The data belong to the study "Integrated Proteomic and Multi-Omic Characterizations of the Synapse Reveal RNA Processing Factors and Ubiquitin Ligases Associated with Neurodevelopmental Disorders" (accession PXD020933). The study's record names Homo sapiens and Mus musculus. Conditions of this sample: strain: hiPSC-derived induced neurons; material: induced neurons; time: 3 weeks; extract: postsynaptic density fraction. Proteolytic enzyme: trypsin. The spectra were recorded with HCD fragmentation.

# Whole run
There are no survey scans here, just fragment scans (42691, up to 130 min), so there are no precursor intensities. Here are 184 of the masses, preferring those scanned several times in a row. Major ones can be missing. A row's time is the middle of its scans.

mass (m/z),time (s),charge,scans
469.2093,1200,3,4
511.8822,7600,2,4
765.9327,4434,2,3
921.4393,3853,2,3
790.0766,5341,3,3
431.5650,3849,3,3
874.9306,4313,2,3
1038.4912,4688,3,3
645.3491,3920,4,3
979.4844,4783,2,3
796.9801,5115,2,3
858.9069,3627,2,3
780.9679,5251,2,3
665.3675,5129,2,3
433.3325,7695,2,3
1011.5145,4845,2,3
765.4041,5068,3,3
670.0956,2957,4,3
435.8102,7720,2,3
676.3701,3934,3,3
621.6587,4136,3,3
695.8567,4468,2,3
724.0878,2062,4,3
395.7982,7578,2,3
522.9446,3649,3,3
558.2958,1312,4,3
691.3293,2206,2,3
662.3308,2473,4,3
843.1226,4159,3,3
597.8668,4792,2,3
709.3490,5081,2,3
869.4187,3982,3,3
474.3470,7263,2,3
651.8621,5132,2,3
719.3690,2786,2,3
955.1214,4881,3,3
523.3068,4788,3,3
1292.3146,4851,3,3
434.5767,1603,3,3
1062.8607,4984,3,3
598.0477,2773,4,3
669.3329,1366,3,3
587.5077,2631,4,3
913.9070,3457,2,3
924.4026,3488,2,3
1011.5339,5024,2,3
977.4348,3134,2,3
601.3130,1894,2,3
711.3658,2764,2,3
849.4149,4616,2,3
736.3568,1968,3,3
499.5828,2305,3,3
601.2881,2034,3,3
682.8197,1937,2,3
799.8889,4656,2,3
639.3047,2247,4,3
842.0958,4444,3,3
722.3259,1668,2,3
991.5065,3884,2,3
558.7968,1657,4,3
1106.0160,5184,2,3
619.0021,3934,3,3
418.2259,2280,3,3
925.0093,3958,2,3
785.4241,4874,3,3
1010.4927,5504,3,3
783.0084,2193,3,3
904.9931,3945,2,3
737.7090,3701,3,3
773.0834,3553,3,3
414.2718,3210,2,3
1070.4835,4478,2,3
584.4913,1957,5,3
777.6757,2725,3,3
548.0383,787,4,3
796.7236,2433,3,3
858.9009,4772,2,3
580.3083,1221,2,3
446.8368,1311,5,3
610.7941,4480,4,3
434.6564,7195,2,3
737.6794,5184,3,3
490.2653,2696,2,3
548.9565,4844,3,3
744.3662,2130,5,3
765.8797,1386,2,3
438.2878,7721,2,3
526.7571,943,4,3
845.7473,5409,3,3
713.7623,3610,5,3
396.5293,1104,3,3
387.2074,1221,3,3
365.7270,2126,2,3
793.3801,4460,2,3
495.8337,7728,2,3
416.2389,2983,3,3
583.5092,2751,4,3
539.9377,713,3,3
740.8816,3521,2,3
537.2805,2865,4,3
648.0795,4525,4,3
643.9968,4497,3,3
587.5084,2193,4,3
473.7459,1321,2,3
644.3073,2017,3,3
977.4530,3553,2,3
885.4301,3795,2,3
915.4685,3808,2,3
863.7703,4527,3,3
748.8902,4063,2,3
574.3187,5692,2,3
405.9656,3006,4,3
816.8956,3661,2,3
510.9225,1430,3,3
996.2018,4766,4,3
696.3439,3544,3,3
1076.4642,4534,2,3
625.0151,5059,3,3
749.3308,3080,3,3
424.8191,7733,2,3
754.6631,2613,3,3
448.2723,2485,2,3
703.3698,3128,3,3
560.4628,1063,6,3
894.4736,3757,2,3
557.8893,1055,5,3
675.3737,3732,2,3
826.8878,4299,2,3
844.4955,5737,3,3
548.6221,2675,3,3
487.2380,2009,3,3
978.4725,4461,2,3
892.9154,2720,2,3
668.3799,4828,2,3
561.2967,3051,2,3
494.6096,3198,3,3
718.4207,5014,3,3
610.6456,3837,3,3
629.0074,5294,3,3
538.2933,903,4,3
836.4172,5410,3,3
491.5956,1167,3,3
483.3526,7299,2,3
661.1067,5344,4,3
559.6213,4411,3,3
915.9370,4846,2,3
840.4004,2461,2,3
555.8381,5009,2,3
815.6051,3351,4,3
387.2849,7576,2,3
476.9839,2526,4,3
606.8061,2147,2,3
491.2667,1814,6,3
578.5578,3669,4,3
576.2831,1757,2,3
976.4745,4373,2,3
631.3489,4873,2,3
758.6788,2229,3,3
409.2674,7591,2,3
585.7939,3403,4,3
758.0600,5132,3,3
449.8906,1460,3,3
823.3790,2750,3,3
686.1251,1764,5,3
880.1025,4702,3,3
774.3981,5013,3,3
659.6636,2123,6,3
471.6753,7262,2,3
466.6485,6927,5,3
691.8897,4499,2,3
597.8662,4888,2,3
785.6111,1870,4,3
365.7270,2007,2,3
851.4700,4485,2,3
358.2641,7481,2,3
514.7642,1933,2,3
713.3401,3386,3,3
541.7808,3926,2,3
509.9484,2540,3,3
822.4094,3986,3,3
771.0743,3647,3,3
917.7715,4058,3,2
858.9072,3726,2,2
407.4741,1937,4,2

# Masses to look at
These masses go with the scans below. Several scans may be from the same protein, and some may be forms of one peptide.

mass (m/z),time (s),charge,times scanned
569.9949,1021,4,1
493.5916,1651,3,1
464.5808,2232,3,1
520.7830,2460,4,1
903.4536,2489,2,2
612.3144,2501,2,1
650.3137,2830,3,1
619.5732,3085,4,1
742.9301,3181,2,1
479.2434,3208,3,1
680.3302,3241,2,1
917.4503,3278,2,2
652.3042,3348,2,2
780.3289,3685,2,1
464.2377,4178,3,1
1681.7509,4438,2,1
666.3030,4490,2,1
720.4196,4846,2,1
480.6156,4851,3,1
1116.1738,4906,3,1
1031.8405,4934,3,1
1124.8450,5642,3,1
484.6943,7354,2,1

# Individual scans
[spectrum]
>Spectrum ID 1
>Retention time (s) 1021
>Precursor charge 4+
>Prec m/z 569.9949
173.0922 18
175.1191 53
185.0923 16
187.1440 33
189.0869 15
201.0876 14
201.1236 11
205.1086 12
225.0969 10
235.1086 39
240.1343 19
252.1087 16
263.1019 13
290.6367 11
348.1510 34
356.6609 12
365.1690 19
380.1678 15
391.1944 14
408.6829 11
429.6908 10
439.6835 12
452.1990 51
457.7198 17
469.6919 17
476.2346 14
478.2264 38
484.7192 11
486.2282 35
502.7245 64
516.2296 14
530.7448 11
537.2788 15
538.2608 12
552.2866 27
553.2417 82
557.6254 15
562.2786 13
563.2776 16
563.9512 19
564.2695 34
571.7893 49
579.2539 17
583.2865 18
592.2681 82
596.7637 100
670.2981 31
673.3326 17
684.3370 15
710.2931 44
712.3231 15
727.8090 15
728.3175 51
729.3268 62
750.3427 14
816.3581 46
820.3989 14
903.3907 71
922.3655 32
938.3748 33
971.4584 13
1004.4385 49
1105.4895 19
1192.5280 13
Proposed peptide: MPHNQSQDFSTTSSHNSSER
P(correct): 0.99
Could also be: none
From: Roundabout guidance receptor 2 (Robo2, A0AAQ4VMV1, Mus musculus)
Peaks accounted for:
m/z 175.1191: y1+
m/z 391.1944: y3+
m/z 478.2264: y4+
m/z 592.2681: y5+
m/z 729.3268: y6+
m/z 365.1690: y6++
m/z 816.3581: y7+
m/z 408.6829: y7++
m/z 903.3907: y8+
m/z 452.1990: y8++
m/z 1004.4385: y9+
m/z 502.7245: y9++
m/z 1105.4895: y10+
m/z 553.2417: y10++
m/z 1192.5280: y11+
m/z 596.7637: y11++
m/z 670.2981: y12++
m/z 727.8090: y13++
m/z 348.1510: b6++
m/z 938.3748: b8+
m/z 469.6919: b8++
m/z 189.0869: internal ST
m/z 225.0969: internal SH
m/z 235.1086: internal FS
m/z 252.1087: internal HN
m/z 263.1019: internal DF
m/z 380.1678: internal HNQ

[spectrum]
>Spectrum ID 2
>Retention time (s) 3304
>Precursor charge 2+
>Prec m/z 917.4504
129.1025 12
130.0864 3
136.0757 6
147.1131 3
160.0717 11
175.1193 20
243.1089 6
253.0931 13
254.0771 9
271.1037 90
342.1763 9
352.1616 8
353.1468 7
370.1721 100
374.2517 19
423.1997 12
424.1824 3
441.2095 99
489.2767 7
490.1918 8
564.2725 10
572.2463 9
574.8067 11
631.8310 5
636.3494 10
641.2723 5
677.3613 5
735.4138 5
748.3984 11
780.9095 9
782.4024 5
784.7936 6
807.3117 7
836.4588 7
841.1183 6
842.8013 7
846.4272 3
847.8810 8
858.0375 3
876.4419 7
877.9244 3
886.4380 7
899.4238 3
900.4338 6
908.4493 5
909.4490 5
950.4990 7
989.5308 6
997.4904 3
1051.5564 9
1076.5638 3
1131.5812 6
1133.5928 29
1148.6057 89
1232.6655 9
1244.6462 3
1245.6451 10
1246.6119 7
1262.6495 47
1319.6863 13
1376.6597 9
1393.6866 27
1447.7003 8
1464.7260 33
Proposed peptide: [Formyl]-NQVAMNPTNTVFDAKR
P(correct): 0.80
Could also be: none of these - 0.20
From: Heat shock cognate 71 kDa protein (HSPA8, P11142), if the peptide is right
Peaks accounted for:
m/z 175.1193: y1+
m/z 374.2517: y3+
m/z 489.2767: y4+
m/z 636.3494: y5+
m/z 735.4138: y6+
m/z 836.4588: y7+
m/z 950.4990: y8+
m/z 1051.5564: y9+
m/z 1148.6057: y10+
m/z 574.8067: y10++
m/z 1262.6495: y11+
m/z 631.8310: y11++
m/z 1393.6866: y12+
m/z 1464.7260: y13+
m/z 782.4024: y14++
m/z 846.4272: y15++
m/z 271.1037: b2+
m/z 370.1721: b3+
m/z 441.2095: b4+
m/z 572.2463: b5+
m/z 1131.5812: y10-NH3+
m/z 1244.6462: y11-H2O+
m/z 1376.6597: y12-NH3+
m/z 1447.7003: y13-NH3+
m/z 253.0931: b2-H2O+
m/z 254.0771: b2-NH3+
m/z 352.1616: b3-H2O+
m/z 353.1468: b3-NH3+
m/z 423.1997: b4-H2O+
m/z 424.1824: b4-NH3+
m/z 243.1089: a2+
m/z 342.1763: a3+
m/z 908.4493: parent-H2O++

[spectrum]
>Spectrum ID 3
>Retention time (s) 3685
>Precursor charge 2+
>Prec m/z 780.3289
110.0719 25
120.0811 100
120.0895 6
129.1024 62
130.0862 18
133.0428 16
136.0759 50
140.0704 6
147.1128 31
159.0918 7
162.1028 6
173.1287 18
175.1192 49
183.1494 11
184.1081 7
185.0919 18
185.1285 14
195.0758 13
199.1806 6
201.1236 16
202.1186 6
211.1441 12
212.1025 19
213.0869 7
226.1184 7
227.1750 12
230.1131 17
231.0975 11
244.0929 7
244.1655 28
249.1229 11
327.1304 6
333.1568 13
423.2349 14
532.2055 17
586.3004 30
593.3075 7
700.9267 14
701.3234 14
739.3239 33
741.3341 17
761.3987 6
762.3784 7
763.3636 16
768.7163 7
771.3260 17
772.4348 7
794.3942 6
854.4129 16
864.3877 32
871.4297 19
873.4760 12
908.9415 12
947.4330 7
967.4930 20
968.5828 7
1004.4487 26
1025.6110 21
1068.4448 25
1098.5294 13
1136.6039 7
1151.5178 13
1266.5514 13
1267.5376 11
Proposed peptide: QTDFGM[Oxidation]YDYFTR
P(correct): 0.99
Could also be: none
From: Phosphatidylinositol 4-kinase alpha (PI4KA, P42356) (or a close relative)
Peaks accounted for:
m/z 175.1192: y1+
m/z 423.2349: y3+
m/z 586.3004: y4+
m/z 701.3234: y5+
m/z 864.3877: y6+
m/z 1068.4448: y8+
m/z 230.1131: b2+
m/z 1004.4487: y8-CH4SO+
m/z 1151.5178: y9-CH4SO+
m/z 212.1025: b2-H2O+
m/z 213.0869: b2-NH3+
m/z 327.1304: b3-H2O+
m/z 532.2055: b5-NH3+
m/z 202.1186: a2+
m/z 771.3260: parent-H2O++
m/z 120.0811: imm(F)
m/z 136.0759: imm(Y)

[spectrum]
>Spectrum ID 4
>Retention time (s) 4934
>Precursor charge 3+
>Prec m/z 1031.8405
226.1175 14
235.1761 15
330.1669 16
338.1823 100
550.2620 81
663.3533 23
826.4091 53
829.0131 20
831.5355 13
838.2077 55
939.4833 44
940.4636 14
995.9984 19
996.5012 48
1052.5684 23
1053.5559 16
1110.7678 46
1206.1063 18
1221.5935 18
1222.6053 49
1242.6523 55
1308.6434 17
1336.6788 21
Proposed peptide: TDLM[Oxidation]GFGYSLPDQNKGNNALLYIPDYR at M+2
P(correct): 0.80
Could also be: none of these - 0.20
From: Roundabout guidance receptor 2 (Robo2, A0AAQ4VMV1, Mus musculus), if the peptide is right
Peaks accounted for:
m/z 338.1823: y2+
m/z 550.2620: y4+
m/z 663.3533: y5+
m/z 826.4091: y6+
m/z 939.4833: y7+
m/z 1052.5684: y8+
m/z 995.9984: y17++
m/z 1206.1063: y21++
m/z 330.1669: b3+
m/z 996.5012: y17++ isotope

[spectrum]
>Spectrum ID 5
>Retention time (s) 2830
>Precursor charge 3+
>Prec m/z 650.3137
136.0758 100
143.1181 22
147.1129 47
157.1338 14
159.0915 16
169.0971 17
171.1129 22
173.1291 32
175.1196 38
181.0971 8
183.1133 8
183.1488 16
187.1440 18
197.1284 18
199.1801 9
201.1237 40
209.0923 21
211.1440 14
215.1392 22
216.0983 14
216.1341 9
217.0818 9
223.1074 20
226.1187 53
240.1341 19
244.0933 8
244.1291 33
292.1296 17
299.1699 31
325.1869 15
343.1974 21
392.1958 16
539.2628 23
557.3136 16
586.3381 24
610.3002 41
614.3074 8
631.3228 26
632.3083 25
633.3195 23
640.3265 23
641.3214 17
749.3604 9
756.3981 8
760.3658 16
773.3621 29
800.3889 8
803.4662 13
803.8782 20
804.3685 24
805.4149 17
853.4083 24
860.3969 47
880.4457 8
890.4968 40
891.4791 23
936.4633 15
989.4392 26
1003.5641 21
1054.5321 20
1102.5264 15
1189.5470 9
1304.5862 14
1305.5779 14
Proposed peptide: DKVSSKN[Deamidated]SLESYAFNMK
P(correct): 0.98
Could also be: none
From: Heat shock cognate 71 kDa protein (HSPA8, P11142)
Peaks accounted for:
m/z 147.1129: y1+
m/z 392.1958: y3+
m/z 539.2628: y4+
m/z 610.3002: y5+
m/z 773.3621: y6+
m/z 860.3969: y7+
m/z 989.4392: y8+
m/z 1102.5264: y9+
m/z 1189.5470: y10+
m/z 1304.5862: y11+
m/z 760.3658: y13++
m/z 803.8782: y14++
m/z 853.4083: y15++
m/z 244.1291: b2+
m/z 343.1974: b3+
m/z 226.1187: b2-H2O+
m/z 325.1869: b3-H2O+
m/z 216.1341: a2+
m/z 136.0758: imm(Y)

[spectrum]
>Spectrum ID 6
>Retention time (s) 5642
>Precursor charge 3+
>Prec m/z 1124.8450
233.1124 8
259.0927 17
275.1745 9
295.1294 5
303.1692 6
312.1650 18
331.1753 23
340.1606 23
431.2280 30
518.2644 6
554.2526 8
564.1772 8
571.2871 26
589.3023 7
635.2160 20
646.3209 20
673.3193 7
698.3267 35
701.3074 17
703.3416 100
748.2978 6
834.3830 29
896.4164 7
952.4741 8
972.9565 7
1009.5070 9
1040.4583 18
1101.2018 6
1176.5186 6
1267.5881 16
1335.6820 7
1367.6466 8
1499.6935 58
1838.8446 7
Proposed peptide: [Delta:H(2)C(2)]-LYQSAGGMPGGMPGGFPGGGAPPSGGASSGPTIEEVD
P(correct): 0.40
Could also be: none of these - 0.60
From: Heat shock cognate 71 kDa protein (HSPA8, P11142), if the peptide is right
Peaks accounted for:
m/z 233.1124: y2+
m/z 1499.6935: y16+
m/z 1838.8446: y21+
m/z 303.1692: b2+
m/z 431.2280: b3+
m/z 518.2644: b4+
m/z 589.3023: b5+
m/z 646.3209: b6+
m/z 703.3416: b7+
m/z 834.3830: b8+
m/z 1176.5186: b12+
m/z 571.2871: b5-H2O+
m/z 275.1745: a2+
m/z 259.0927: internal EE
m/z 340.1606: internal PGGGA

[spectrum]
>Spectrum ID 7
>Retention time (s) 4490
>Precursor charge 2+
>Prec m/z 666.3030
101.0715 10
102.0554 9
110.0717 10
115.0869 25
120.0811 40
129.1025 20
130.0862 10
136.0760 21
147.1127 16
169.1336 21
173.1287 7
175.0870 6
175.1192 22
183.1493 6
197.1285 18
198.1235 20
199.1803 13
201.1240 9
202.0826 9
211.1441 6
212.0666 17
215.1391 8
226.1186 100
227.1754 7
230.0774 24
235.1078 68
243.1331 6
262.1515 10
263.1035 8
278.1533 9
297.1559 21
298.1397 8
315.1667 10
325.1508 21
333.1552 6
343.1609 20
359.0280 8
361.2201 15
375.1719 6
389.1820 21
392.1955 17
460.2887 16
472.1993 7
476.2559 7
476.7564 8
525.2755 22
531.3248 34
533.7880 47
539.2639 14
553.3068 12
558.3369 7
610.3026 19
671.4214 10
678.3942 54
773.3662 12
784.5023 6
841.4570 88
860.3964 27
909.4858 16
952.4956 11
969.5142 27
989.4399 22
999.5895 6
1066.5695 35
Against scan 5, the neutral mass is about 617.33 Da lighter. Shared peaks include scan 5's y1+, y3+, y4+, y5+, y6+, y7+ and y8+.
Proposed peptide: [Formyl]-NSLESYAFNMK
P(correct): 0.75
Could also be: NS[Formyl]LESYAFNMK - 0.10
The fragments leave the site open.
From: Heat shock cognate 71 kDa protein (HSPA8, P11142)
Fragments explained for the leading candidate:
m/z 147.1127: y1+
m/z 278.1533: y2+
m/z 392.1955: y3+
m/z 539.2639: y4+
m/z 610.3026: y5+
m/z 773.3662: y6+
m/z 860.3964: y7+
m/z 989.4399: y8+
m/z 230.0774: b2+
m/z 343.1609: b3+
m/z 472.1993: b4+
m/z 129.1025: y1-H2O+
m/z 130.0862: y1-NH3+
m/z 375.1719: y3-NH3+
m/z 212.0666: b2-H2O+
m/z 325.1508: b3-H2O+
m/z 202.0826: a2+
m/z 315.1667: a3+
m/z 333.1552: internal AFN
m/z 102.0554: imm(E)
m/z 120.0811: imm(F)
m/z 136.0760: imm(Y)

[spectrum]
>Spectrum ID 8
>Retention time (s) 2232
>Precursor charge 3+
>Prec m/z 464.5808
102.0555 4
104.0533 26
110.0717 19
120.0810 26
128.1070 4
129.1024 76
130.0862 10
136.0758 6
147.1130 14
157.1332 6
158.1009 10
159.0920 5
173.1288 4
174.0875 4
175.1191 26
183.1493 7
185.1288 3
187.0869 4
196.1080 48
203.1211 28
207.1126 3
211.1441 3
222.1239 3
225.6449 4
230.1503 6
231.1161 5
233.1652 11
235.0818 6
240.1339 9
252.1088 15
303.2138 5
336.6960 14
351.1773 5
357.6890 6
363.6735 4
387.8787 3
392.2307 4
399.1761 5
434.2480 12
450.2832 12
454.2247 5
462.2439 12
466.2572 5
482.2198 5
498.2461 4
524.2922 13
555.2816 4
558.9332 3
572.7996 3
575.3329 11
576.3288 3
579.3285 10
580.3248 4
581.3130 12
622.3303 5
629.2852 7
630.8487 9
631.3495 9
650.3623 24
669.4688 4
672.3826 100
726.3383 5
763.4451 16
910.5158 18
Proposed peptide: MVNHFIAEFKR
P(correct): 0.99
Could also be: none
From: Heat shock cognate 71 kDa protein (HSPA8, P11142)
Peaks accounted for:
m/z 175.1191: y1+
m/z 303.2138: y2+
m/z 450.2832: y3+
m/z 225.6449: y3++
m/z 579.3285: y4+
m/z 650.3623: y5+
m/z 763.4451: y6+
m/z 910.5158: y7+
m/z 524.2922: y8++
m/z 581.3130: y9++
m/z 387.8787: y9+++
m/z 630.8487: y10++
m/z 231.1161: b2+
m/z 482.2198: b4+
m/z 629.2852: b5+
m/z 572.7996: y9-NH3++
m/z 622.3303: y10-NH3++
m/z 203.1211: a2+
m/z 454.2247: a4+
m/z 351.1773: internal VNH
m/z 399.1761: internal NHF
m/z 498.2461: internal VNHF
m/z 102.0555: imm(E)
m/z 104.0533: imm(M)
m/z 110.0717: imm(H)
m/z 120.0810: imm(F)
m/z 631.3495: y10++ isotope

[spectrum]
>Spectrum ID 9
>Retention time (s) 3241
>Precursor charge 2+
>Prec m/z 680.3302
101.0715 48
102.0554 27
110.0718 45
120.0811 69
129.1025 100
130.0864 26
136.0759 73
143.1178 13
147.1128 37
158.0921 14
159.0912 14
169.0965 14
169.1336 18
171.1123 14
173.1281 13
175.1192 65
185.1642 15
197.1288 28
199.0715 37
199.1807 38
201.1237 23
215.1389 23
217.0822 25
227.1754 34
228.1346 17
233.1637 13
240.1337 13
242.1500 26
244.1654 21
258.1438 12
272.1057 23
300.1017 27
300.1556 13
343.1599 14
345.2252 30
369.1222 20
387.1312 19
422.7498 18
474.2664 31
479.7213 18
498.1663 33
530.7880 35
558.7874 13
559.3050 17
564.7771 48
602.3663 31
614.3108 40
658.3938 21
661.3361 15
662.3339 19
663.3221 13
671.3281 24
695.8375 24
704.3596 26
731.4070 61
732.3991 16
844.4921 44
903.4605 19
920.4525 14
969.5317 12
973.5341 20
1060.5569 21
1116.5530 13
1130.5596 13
Proposed peptide: C[Pyro-carbamidomethyl]GVSELEKEGLR
P(correct): 0.70
Could also be: none of these - 0.30
From: Phosphatidylinositol 4-kinase alpha (PI4KA, P42356) (or a close relative), if the peptide is right
Peaks accounted for:
m/z 175.1192: y1+
m/z 345.2252: y3+
m/z 474.2664: y4+
m/z 602.3663: y5+
m/z 731.4070: y6+
m/z 844.4921: y7+
m/z 422.7498: y7++
m/z 973.5341: y8+
m/z 1060.5569: y9+
m/z 530.7880: y9++
m/z 300.1017: b3+
m/z 387.1312: b4+
m/z 158.0921: y1-NH3+
m/z 369.1222: b4-H2O+
m/z 498.1663: b5-H2O+
m/z 272.1057: a3+
m/z 671.3281: parent-H2O++
m/z 300.1556: internal EGL
m/z 102.0554: imm(E)

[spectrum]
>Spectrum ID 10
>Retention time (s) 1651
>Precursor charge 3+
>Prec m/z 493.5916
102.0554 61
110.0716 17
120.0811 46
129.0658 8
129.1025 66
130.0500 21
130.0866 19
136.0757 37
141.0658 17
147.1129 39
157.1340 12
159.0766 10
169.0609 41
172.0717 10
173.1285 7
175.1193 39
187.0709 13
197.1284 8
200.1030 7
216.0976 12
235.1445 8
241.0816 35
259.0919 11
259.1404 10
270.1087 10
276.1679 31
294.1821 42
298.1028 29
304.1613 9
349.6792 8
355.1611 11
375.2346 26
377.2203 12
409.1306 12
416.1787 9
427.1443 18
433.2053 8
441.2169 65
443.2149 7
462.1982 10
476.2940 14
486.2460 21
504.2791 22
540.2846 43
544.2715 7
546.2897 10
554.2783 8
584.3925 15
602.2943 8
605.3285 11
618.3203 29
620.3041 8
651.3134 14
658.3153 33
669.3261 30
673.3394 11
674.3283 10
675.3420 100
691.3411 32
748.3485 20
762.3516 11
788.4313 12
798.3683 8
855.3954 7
Proposed peptide: FKNTEAIGNEVTR
P(correct): 0.99
Could also be: none
From: Phosphatidylinositol 4-kinase alpha (PI4KA, P42356)
Peaks accounted for:
m/z 175.1193: y1+
m/z 375.2346: y3+
m/z 504.2791: y4+
m/z 618.3203: y5+
m/z 675.3420: y6+
m/z 788.4313: y7+
m/z 276.1679: b2+
m/z 620.3041: b5+
m/z 691.3411: b6+
m/z 658.3153: y6-NH3+
m/z 486.2460: y9-NH3++
m/z 259.1404: b2-NH3+
m/z 416.1787: internal NTEA
m/z 102.0554: imm(E)
m/z 120.0811: imm(F)
Probable co-eluting peptide: EGEEVM[Oxidation]FK (2+, m/z 492.72): y1+ 147.1129, b2+ 187.0709, y2+ 294.1821, y3+ 441.2169, y4+ 540.2846, y5+ 669.3261, y6+ 798.3683, y7+ 855.3954

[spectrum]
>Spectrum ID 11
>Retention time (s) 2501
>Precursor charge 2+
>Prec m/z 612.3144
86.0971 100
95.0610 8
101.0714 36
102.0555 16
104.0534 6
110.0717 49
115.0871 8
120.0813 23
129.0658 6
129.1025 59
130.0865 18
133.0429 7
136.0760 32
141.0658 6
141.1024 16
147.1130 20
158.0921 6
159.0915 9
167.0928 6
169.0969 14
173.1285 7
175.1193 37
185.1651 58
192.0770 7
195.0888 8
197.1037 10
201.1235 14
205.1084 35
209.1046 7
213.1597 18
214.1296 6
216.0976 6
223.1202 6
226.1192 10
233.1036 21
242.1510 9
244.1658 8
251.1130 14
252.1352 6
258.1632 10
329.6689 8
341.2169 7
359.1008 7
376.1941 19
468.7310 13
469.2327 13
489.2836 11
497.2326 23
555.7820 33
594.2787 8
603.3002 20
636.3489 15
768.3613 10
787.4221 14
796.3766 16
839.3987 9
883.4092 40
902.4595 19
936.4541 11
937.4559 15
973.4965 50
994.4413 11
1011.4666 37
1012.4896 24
Proposed peptide: VIQSC[Carbamidomethyl]FLSNR
P(correct): 0.99
Could also be: none
From: Phosphatidylinositol 4-kinase alpha (PI4KA, P42356) (or a close relative)
Peaks accounted for:
m/z 175.1193: y1+
m/z 376.1941: y3+
m/z 636.3489: y5+
m/z 796.3766: y6+
m/z 883.4092: y7+
m/z 1011.4666: y8+
m/z 213.1597: b2+
m/z 341.2169: b3+
m/z 158.0921: y1-NH3+
m/z 994.4413: y8-NH3+
m/z 497.2326: y8-H2O++
m/z 185.1651: a2+
m/z 86.0971: imm(L/I)
m/z 101.0714: imm(Q)
m/z 120.0813: imm(F)
m/z 133.0429: imm(C(cam))

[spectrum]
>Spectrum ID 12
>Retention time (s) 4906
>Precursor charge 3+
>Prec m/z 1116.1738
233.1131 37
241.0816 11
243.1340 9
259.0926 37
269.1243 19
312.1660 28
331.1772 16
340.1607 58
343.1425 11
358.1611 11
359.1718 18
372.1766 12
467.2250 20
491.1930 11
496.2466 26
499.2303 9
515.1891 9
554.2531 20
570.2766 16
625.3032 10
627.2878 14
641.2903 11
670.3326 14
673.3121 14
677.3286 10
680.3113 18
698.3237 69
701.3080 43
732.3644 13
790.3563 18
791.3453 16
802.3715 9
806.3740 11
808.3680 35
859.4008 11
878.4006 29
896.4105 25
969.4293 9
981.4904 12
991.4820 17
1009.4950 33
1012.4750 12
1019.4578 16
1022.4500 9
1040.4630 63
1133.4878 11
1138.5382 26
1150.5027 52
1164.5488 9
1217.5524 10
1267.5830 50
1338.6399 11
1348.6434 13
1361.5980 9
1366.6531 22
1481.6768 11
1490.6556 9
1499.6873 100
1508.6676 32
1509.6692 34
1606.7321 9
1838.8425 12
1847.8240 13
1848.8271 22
Proposed peptide: LYQSAGGMPGGMPGGFPGGGAPPSGGASSGPTIEEVD
P(correct): 0.90
Could also be: none
From: Heat shock cognate 71 kDa protein (HSPA8, P11142)
Peaks accounted for:
m/z 233.1131: y2+
m/z 859.4008: y8+
m/z 1499.6873: y16+
m/z 1838.8425: y21+
m/z 677.3286: b7+
m/z 808.3680: b8+
m/z 1019.4578: b11+
m/z 1150.5027: b12+
m/z 1361.5980: b15+
m/z 1508.6676: b16+
m/z 1847.8240: b21+
m/z 1481.6768: y16-H2O+
m/z 790.3563: b8-H2O+
m/z 791.3453: b8-NH3+
m/z 1490.6556: b16-H2O+
m/z 269.1243: internal PGGG
m/z 340.1607: internal PGGGA
m/z 343.1425: internal GGMP
m/z 358.1611: internal EEV
m/z 359.1718: internal PGGF
m/z 372.1766: internal IEE
m/z 467.2250: internal PPSGGA
m/z 570.2766: internal PTIEE
m/z 1509.6692: b16+ isotope
m/z 1848.8271: b21+ isotope

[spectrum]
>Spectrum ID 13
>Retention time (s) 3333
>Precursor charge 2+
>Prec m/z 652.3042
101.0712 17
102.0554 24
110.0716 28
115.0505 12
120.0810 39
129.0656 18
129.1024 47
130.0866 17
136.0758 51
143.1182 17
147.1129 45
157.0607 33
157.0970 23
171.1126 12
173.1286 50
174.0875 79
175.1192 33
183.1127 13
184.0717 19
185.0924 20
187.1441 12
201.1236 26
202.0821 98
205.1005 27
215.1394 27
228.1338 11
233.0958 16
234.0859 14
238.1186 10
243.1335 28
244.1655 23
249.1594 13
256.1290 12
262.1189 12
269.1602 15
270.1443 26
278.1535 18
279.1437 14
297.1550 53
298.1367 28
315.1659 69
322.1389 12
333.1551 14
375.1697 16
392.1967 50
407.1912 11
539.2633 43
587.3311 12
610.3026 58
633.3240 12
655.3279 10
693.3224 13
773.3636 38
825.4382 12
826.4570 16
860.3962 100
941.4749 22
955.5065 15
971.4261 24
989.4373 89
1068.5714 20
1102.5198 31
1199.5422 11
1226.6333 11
Against scan 5, this peptide measures about 645.33 Da lighter. Shared peaks include scan 5's y1+, y3+, y4+, y5+, y6+, y7+, y8+ and y9+.
Proposed peptide: NSLESYAFNMK
P(correct): 0.99
Could also be: none
From: Heat shock cognate 71 kDa protein (HSPA8, P11142)
Peaks accounted for:
m/z 147.1129: y1+
m/z 278.1535: y2+
m/z 392.1967: y3+
m/z 539.2633: y4+
m/z 610.3026: y5+
m/z 773.3636: y6+
m/z 860.3962: y7+
m/z 989.4373: y8+
m/z 1102.5198: y9+
m/z 202.0821: b2+
m/z 315.1659: b3+
m/z 129.1024: y1-H2O+
m/z 130.0866: y1-NH3+
m/z 375.1697: y3-NH3+
m/z 971.4261: y8-H2O+
m/z 184.0717: b2-H2O+
m/z 297.1550: b3-H2O+
m/z 298.1367: b3-NH3+
m/z 174.0875: a2+
m/z 173.1286: internal SL-CO
m/z 183.1127: internal SL-H2O
m/z 201.1236: internal SL
m/z 215.1394: internal LE-CO
m/z 243.1335: internal LE
m/z 262.1189: internal FN
m/z 322.1389: internal SYA
m/z 333.1551: internal AFN
m/z 102.0554: imm(E)
m/z 120.0810: imm(F)
m/z 136.0758: imm(Y)

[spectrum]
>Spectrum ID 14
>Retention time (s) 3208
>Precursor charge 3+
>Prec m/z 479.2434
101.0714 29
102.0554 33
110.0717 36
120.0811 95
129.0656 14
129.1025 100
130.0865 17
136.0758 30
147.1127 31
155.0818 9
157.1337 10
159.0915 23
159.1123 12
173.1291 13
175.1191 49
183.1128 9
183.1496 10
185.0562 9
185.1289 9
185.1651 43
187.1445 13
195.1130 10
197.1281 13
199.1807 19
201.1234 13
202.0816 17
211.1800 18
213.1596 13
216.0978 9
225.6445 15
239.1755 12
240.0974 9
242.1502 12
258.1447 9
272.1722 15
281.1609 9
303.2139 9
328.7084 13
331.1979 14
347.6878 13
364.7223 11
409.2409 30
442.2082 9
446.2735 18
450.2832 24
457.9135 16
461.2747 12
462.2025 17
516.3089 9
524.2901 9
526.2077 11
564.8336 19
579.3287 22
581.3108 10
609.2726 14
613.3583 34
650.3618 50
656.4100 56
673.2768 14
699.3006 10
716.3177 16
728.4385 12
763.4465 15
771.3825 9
Against scan 8, this peptide measures about 43.99 Da heavier. The peaks in common include scan 8's y2+, y3+, y3++, y4+, y5+, y6+, y8++ and y9++. Moved by the same mass: that scan's b4+ to 526.2077, b5+ to 673.2768.
Proposed peptide: [Formyl]-M[Oxidation]VNHFIAEFKR
P(correct): 0.85
Could also be: none of these - 0.15
From: Heat shock cognate 71 kDa protein (HSPA8, P11142)
Peaks accounted for:
m/z 175.1191: y1+
m/z 303.2139: y2+
m/z 450.2832: y3+
m/z 225.6445: y3++
m/z 579.3287: y4+
m/z 650.3618: y5+
m/z 763.4465: y6+
m/z 524.2901: y8++
m/z 581.3108: y9++
m/z 526.2077: b4+
m/z 673.2768: b5+
m/z 281.1609: y4-H2O++
m/z 457.9135: parent-CH4SO+++
m/z 102.0554: imm(E)
m/z 110.0717: imm(H)
m/z 120.0811: imm(F)

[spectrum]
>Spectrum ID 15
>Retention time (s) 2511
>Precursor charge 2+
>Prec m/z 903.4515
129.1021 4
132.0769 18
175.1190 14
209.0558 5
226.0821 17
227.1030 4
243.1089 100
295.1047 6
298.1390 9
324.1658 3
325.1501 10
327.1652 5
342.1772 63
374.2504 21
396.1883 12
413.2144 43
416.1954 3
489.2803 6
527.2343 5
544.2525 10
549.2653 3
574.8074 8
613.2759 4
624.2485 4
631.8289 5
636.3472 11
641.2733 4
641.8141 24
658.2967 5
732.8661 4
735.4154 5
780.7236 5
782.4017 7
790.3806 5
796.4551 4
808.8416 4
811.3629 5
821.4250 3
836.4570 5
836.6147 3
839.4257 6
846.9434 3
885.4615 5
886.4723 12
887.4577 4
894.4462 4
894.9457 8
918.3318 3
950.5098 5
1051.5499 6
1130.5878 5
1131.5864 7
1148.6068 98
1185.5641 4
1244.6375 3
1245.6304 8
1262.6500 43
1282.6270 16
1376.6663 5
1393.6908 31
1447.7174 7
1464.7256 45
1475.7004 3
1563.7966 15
Proposed peptide: NQVAMNPTNTVFDAKR
P(correct): 0.99
Could also be: none
From: Heat shock cognate 71 kDa protein (HSPA8, P11142)
Peaks accounted for:
m/z 175.1190: y1+
m/z 374.2504: y3+
m/z 489.2803: y4+
m/z 636.3472: y5+
m/z 735.4154: y6+
m/z 836.4570: y7+
m/z 950.5098: y8+
m/z 1051.5499: y9+
m/z 1148.6068: y10+
m/z 574.8074: y10++
m/z 1262.6500: y11+
m/z 631.8289: y11++
m/z 1393.6908: y12+
m/z 1464.7256: y13+
m/z 732.8661: y13++
m/z 1563.7966: y14+
m/z 782.4017: y14++
m/z 243.1089: b2+
m/z 342.1772: b3+
m/z 413.2144: b4+
m/z 544.2525: b5+
m/z 658.2967: b6+
m/z 1130.5878: y10-H2O+
m/z 1131.5864: y10-NH3+
m/z 1244.6375: y11-H2O+
m/z 1245.6304: y11-NH3+
m/z 1376.6663: y12-NH3+
m/z 226.0821: b2-NH3+
m/z 324.1658: b3-H2O+
m/z 325.1501: b3-NH3+
m/z 396.1883: b4-NH3+
m/z 641.2733: b6-NH3+
m/z 894.4462: parent-H2O++
m/z 894.9457: parent-NH3++
m/z 416.1954: internal VAMN

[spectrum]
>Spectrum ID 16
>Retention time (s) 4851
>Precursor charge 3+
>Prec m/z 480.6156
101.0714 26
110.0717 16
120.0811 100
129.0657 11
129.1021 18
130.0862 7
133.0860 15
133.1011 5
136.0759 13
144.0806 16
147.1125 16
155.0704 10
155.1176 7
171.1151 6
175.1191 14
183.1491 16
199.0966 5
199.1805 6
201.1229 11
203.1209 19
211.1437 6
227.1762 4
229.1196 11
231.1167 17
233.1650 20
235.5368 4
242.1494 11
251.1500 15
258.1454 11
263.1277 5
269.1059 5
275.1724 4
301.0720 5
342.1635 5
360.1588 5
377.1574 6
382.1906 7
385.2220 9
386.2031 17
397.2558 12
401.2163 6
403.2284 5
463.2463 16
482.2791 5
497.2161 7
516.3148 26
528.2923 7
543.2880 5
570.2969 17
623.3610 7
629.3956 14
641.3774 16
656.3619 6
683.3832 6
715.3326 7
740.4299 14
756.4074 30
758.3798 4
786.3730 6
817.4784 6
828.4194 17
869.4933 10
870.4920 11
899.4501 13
Proposed peptide: VMEPILQILQQK
P(correct): 0.99
Could also be: none
From: Phosphatidylinositol 4-kinase alpha (PI4KA, P42356)
Peaks accounted for:
m/z 147.1125: y1+
m/z 275.1724: y2+
m/z 403.2284: y3+
m/z 516.3148: y4+
m/z 629.3956: y5+
m/z 231.1167: b2+
m/z 360.1588: b3+
m/z 570.2969: b5+
m/z 683.3832: b6+
m/z 129.1021: y1-H2O+
m/z 130.0862: y1-NH3+
m/z 258.1454: y2-NH3+
m/z 385.2220: y3-H2O+
m/z 386.2031: y3-NH3+
m/z 740.4299: y6-NH3+
m/z 203.1209: a2+
m/z 101.0714: imm(Q)
Probable co-eluting peptide: AGDLRDTGIFLDLMHLK (4+, m/z 479.51): b2+ 129.0657, y3+ 397.2558, y5+ 641.3774, y6+ 756.4074, b8+ 786.3730, y7+ 869.4933

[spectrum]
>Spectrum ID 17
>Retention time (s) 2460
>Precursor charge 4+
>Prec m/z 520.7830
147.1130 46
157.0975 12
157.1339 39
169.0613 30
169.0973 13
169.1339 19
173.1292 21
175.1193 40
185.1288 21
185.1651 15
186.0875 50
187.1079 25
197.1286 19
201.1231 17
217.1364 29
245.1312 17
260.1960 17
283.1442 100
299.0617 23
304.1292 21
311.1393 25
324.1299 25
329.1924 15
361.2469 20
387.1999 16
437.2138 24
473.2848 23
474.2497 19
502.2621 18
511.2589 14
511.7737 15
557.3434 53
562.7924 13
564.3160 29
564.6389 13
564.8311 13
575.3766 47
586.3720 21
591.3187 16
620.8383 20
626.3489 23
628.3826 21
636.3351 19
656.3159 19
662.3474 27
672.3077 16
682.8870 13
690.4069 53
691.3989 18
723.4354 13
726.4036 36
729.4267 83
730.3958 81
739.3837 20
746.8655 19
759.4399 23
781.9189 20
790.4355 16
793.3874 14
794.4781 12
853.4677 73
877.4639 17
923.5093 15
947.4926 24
Proposed peptide: LASTQQSLAEKEAHLANLR
P(correct): 0.99
Could also be: none
From: ERC protein 2 (ERC2, O15083)
Peaks accounted for:
m/z 175.1193: y1+
m/z 473.2848: y4+
m/z 586.3720: y5+
m/z 723.4354: y6+
m/z 923.5093: y8+
m/z 626.3489: y11++
m/z 682.8870: y12++
m/z 726.4036: y13++
m/z 790.4355: y14++
m/z 185.1288: b2+
m/z 781.9189: y14-NH3++
m/z 157.1339: a2+

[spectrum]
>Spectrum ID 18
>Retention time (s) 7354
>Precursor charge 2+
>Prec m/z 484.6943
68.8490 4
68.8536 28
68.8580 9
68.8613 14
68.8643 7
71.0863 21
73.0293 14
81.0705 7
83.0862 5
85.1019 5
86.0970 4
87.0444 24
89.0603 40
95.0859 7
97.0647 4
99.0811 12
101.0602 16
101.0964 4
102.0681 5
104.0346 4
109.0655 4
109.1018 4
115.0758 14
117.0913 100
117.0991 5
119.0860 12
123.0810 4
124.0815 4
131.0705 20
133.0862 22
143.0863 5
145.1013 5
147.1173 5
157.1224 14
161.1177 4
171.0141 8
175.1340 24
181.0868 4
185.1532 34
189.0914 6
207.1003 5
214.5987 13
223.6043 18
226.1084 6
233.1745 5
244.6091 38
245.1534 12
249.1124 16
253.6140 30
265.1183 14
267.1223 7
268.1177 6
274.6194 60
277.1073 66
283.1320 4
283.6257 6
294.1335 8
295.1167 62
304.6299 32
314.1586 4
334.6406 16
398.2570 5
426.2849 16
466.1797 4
Proposed peptide: not identified

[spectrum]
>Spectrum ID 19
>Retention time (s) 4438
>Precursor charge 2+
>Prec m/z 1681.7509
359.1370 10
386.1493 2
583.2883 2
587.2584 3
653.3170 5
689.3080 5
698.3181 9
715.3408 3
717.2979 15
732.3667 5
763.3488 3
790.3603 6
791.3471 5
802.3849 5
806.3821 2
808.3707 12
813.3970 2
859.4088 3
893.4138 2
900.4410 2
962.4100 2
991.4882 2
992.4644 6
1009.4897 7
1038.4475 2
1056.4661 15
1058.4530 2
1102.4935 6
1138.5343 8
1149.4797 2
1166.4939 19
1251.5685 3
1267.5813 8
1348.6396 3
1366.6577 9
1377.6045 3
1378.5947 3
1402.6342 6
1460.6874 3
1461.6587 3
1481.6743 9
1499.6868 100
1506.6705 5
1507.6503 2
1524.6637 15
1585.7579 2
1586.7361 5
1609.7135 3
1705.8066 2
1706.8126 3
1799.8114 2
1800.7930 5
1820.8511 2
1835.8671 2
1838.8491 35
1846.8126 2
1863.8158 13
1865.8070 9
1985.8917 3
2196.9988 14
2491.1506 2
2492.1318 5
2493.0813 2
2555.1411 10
Against scan 12, the neutral mass is about 15.99 Da heavier. Shared peaks include scan 12's b8+, y8+, y16+ and y21+. Shifted by that mass: that scan's b12+ to 1166.4939, b15+ to 1377.6045, b16+ to 1524.6637, b21+ to 1863.8158.
Proposed peptide: LYQSAGGMPGGM[Oxidation]PGGFPGGGAPPSGGASSGPTIEEVD
P(correct): 0.60
Could also be: none of these - 0.40
From: Heat shock cognate 71 kDa protein (HSPA8, P11142), if the peptide is right
Peaks accounted for:
m/z 802.3849: y7+
m/z 859.4088: y8+
m/z 1402.6342: y15+
m/z 1499.6868: y16+
m/z 1838.8491: y21+
m/z 1985.8917: y22+
m/z 2196.9988: y25+
m/z 2555.1411: y29+
m/z 808.3707: b8+
m/z 1166.4939: b12+
m/z 1377.6045: b15+
m/z 1524.6637: b16+
m/z 1863.8158: b21+
m/z 1481.6743: y16-H2O+
m/z 1609.7135: y18-H2O+
m/z 1820.8511: y21-H2O+
m/z 2491.1506: y29-CH4SO+
m/z 790.3603: b8-H2O+
m/z 791.3471: b8-NH3+
m/z 1102.4935: b12-CH4SO+
m/z 1149.4797: b12-NH3+
m/z 1506.6705: b16-H2O+
m/z 1507.6503: b16-NH3+
m/z 1799.8114: b21-CH4SO+
m/z 1846.8126: b21-NH3+
m/z 359.1370: internal PGGM[Oxidation]

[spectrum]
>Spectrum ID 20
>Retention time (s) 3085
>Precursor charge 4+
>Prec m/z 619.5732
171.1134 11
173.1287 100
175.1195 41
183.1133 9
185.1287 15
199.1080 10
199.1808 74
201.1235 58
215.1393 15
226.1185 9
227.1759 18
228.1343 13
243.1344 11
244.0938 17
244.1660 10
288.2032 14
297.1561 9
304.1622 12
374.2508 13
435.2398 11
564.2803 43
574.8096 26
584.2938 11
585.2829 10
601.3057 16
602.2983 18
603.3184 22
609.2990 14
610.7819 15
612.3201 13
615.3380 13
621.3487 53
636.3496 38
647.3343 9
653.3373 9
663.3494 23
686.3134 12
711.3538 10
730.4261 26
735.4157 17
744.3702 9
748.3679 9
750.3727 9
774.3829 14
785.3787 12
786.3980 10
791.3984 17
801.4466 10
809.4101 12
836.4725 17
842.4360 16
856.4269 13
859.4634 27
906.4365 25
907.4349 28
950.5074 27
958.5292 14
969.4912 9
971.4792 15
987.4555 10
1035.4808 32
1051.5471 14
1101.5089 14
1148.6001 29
Proposed peptide: LIGDAAKN[Deamidated]QVAMNPTNTVFDAKR
P(correct): 0.35
Could also be: LIGDAAKNQVAMN[Deamidated]PTNTVFDAKR - 0.30; LIGDAAKNQ[Deamidated]VAMNPTNTVFDAKR - 0.10; LIGDAAKNQVAMNPTNTVFDAKR at M+1 - 0.05; none of these - 0.20
From: Heat shock cognate 71 kDa protein (HSPA8, P11142)
Fragments explained for the leading candidate:
m/z 175.1195: y1+
m/z 374.2508: y3+
m/z 636.3496: y5+
m/z 735.4157: y6+
m/z 836.4725: y7+
m/z 950.5074: y8+
m/z 1051.5471: y9+
m/z 1148.6001: y10+
m/z 574.8096: y10++
m/z 750.3727: y21+++
m/z 227.1759: b2+
m/z 199.1808: a2+
m/z 244.0938: internal GDA

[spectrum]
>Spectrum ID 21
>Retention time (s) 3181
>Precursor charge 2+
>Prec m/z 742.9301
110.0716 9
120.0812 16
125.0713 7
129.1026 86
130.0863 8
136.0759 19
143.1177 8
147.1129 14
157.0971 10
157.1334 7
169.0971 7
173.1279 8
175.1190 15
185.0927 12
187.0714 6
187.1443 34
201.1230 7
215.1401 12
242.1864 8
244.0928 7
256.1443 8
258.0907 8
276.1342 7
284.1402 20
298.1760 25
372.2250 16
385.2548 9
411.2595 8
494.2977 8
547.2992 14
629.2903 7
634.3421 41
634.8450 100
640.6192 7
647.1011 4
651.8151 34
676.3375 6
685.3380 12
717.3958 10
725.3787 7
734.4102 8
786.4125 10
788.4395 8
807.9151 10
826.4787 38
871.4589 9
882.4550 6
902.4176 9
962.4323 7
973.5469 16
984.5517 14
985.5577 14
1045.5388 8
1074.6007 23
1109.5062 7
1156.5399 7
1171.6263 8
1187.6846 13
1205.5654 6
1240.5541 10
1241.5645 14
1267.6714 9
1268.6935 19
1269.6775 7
Proposed peptide: SPLLTFPSKEPLR
P(correct): 0.99
Could also be: none
From: Phosphatidylinositol 4-kinase alpha (PI4KA, P42356)
Peaks accounted for:
m/z 175.1190: y1+
m/z 385.2548: y3+
m/z 826.4787: y7+
m/z 973.5469: y8+
m/z 1074.6007: y9+
m/z 1187.6846: y10+
m/z 185.0927: b2+
m/z 298.1760: b3+
m/z 411.2595: b4+
m/z 494.2977: b5-H2O+
m/z 157.0971: a2+
m/z 734.4102: parent-NH3++
m/z 120.0812: imm(F)
Probable co-eluting peptide: TIPWLEDRVPQK (2+, m/z 741.41): y1+ 147.1129, b2+ 215.1401, y3+ 372.2250, y7+ 871.4589, y8+ 984.5517, y10+ 1267.6714

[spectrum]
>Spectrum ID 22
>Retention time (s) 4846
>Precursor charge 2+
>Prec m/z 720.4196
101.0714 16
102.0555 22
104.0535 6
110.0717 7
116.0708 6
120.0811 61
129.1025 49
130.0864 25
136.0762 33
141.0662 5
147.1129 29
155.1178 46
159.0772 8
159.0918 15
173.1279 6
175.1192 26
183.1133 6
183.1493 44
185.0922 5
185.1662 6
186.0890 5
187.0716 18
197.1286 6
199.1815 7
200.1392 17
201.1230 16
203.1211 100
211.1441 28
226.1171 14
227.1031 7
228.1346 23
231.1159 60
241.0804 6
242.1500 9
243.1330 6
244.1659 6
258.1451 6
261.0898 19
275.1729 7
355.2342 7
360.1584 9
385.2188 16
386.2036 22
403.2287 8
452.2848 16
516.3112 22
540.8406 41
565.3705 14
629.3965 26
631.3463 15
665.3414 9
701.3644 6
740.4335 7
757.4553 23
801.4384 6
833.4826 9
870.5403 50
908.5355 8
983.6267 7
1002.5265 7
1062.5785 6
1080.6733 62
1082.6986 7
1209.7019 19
Same neutral mass as scan 16, in a different charge state and at about the same time. The peaks in common include scan 16's b2+, b3+, y1+, y2+, y3+, y4+ and y5+.
Proposed peptide: VMEPILQILQQK
P(correct): 0.99
Could also be: none
From: Phosphatidylinositol 4-kinase alpha (PI4KA, P42356)
Peaks accounted for:
m/z 147.1129: y1+
m/z 275.1729: y2+
m/z 403.2287: y3+
m/z 516.3112: y4+
m/z 629.3965: y5+
m/z 757.4553: y6+
m/z 870.5403: y7+
m/z 983.6267: y8+
m/z 1080.6733: y9+
m/z 540.8406: y9++
m/z 231.1159: b2+
m/z 360.1584: b3+
m/z 129.1025: y1-H2O+
m/z 130.0864: y1-NH3+
m/z 258.1451: y2-NH3+
m/z 385.2188: y3-H2O+
m/z 386.2036: y3-NH3+
m/z 740.4335: y6-NH3+
m/z 203.1211: a2+
m/z 183.1493: internal PI-CO
m/z 211.1441: internal PI
m/z 227.1031: internal EP
m/z 242.1500: internal LQ
m/z 261.0898: internal ME
m/z 355.2342: internal ILQ
m/z 452.2848: internal PILQ
m/z 565.3705: internal PILQI
m/z 101.0714: imm(Q)
m/z 102.0555: imm(E)
m/z 104.0535: imm(M)

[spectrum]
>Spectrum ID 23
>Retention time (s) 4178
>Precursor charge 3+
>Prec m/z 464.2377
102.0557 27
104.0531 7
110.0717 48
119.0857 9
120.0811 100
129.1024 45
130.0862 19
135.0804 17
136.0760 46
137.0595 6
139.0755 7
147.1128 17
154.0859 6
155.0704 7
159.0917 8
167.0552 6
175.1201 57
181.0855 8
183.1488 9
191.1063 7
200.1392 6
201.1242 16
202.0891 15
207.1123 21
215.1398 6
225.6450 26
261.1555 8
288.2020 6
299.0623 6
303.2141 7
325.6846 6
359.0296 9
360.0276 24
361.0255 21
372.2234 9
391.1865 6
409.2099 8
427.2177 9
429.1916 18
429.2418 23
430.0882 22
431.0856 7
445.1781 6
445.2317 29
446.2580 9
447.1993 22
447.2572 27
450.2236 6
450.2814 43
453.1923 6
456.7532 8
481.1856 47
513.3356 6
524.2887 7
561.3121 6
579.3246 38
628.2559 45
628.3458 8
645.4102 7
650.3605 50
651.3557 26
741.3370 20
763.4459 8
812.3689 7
Against scan 8, this peptide measures about 1.03 Da lighter. The peaks in common include scan 8's y1+, y2+, y3+, y3++, y4+, y5+, y6+ and y8++. Shifted by that mass: scan 8's b4+ to 481.1856, b5+ to 628.2559.
Proposed peptide: M[Oxidation]VN[Ammonia-loss]HFIAEFKR
P(correct): 0.75
Could also be: none of these - 0.25
From: Heat shock cognate 71 kDa protein (HSPA8, P11142), if the peptide is right
Peaks accounted for:
m/z 175.1201: y1+
m/z 303.2141: y2+
m/z 450.2814: y3+
m/z 225.6450: y3++
m/z 579.3246: y4+
m/z 650.3605: y5+
m/z 325.6846: y5++
m/z 763.4459: y6+
m/z 524.2887: y8++
m/z 481.1856: b4+
m/z 628.2559: b5+
m/z 741.3370: b6+
m/z 812.3689: b7+
m/z 561.3121: y4-H2O+
m/z 453.1923: a4+
m/z 102.0557: imm(E)
m/z 104.0531: imm(M)
m/z 110.0717: imm(H)
m/z 120.0811: imm(F)

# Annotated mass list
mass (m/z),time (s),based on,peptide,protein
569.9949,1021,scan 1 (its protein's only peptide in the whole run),MPHNQSQDFSTTSSHNSSER,Robo2 (rests on one peptide)
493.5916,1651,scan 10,FKNTEAIGNEVTR,PI4KA
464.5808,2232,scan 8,MVNHFIAEFKR,HSPA8
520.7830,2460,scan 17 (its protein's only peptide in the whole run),LASTQQSLAEKEAHLANLR,ERC2 (rests on one peptide)
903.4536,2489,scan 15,NQVAMNPTNTVFDAKR,HSPA8
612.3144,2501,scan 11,VIQSC[Carbamidomethyl]FLSNR,PI4KA (or a close relative)
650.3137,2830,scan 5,DKVSSKN[Deamidated]SLESYAFNMK,HSPA8
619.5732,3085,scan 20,LIGDAAKN[Deamidated]QVAMNPTNTVFDAKR (modification uncertain),HSPA8
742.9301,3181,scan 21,SPLLTFPSKEPLR,PI4KA
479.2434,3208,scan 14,[Formyl]-M[Oxidation]VNHFIAEFKR,HSPA8
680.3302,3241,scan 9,C[Pyro-carbamidomethyl]GVSELEKEGLR (uncertain),"PI4KA (or a close relative), if the peptide is right"
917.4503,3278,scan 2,[Formyl]-NQVAMNPTNTVFDAKR (uncertain),"HSPA8, if the peptide is right"
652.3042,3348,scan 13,NSLESYAFNMK,HSPA8
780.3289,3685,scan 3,QTDFGM[Oxidation]YDYFTR,PI4KA (or a close relative)
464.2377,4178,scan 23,M[Oxidation]VN[Ammonia-loss]HFIAEFKR (uncertain),"HSPA8, if the peptide is right"
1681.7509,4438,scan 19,LYQSAGGMPGGM[Oxidation]PGGFPGGGAPPSGGASSGPTIEEVD (uncertain),"HSPA8, if the peptide is right"
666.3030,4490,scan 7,[Formyl]-NSLESYAFNMK (site uncertain),HSPA8
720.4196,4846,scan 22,VMEPILQILQQK,PI4KA
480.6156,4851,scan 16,VMEPILQILQQK,PI4KA
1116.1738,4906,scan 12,LYQSAGGMPGGMPGGFPGGGAPPSGGASSGPTIEEVD,HSPA8
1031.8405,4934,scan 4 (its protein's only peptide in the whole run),TDLM[Oxidation]GFGYSLPDQNKGNNALLYIPDYR at M+2 (uncertain),"Robo2, if the peptide is right (rests on one peptide)"
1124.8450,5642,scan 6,[Delta:H(2)C(2)]-LYQSAGGMPGGMPGGFPGGGAPPSGGASSGPTIEEVD (only a guess),"HSPA8, if the peptide is right"
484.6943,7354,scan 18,unlabelled,-

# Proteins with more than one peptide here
- Scans 3, 10, 11, 16, 21 and 22: 5 peptides of Phosphatidylinositol 4-kinase alpha (PI4KA, P42356). These scans cover residues 633-644, 830-842, 1562-1574, 1911-1922 and 2077-2086 of its 2102 residues. 2 of the peptides could also come from a close relative. Scan 9 may belong here too.
- Scans 5, 7, 8, 12, 13, 14, 15 and 20: 6 peptides of Heat shock cognate 71 kDa protein (HSPA8, P11142). These scans cover residues 50-72, 237-247, 534-550 and 610-646 of its 646 residues. Scans 2, 6, 19 and 23 may belong here too.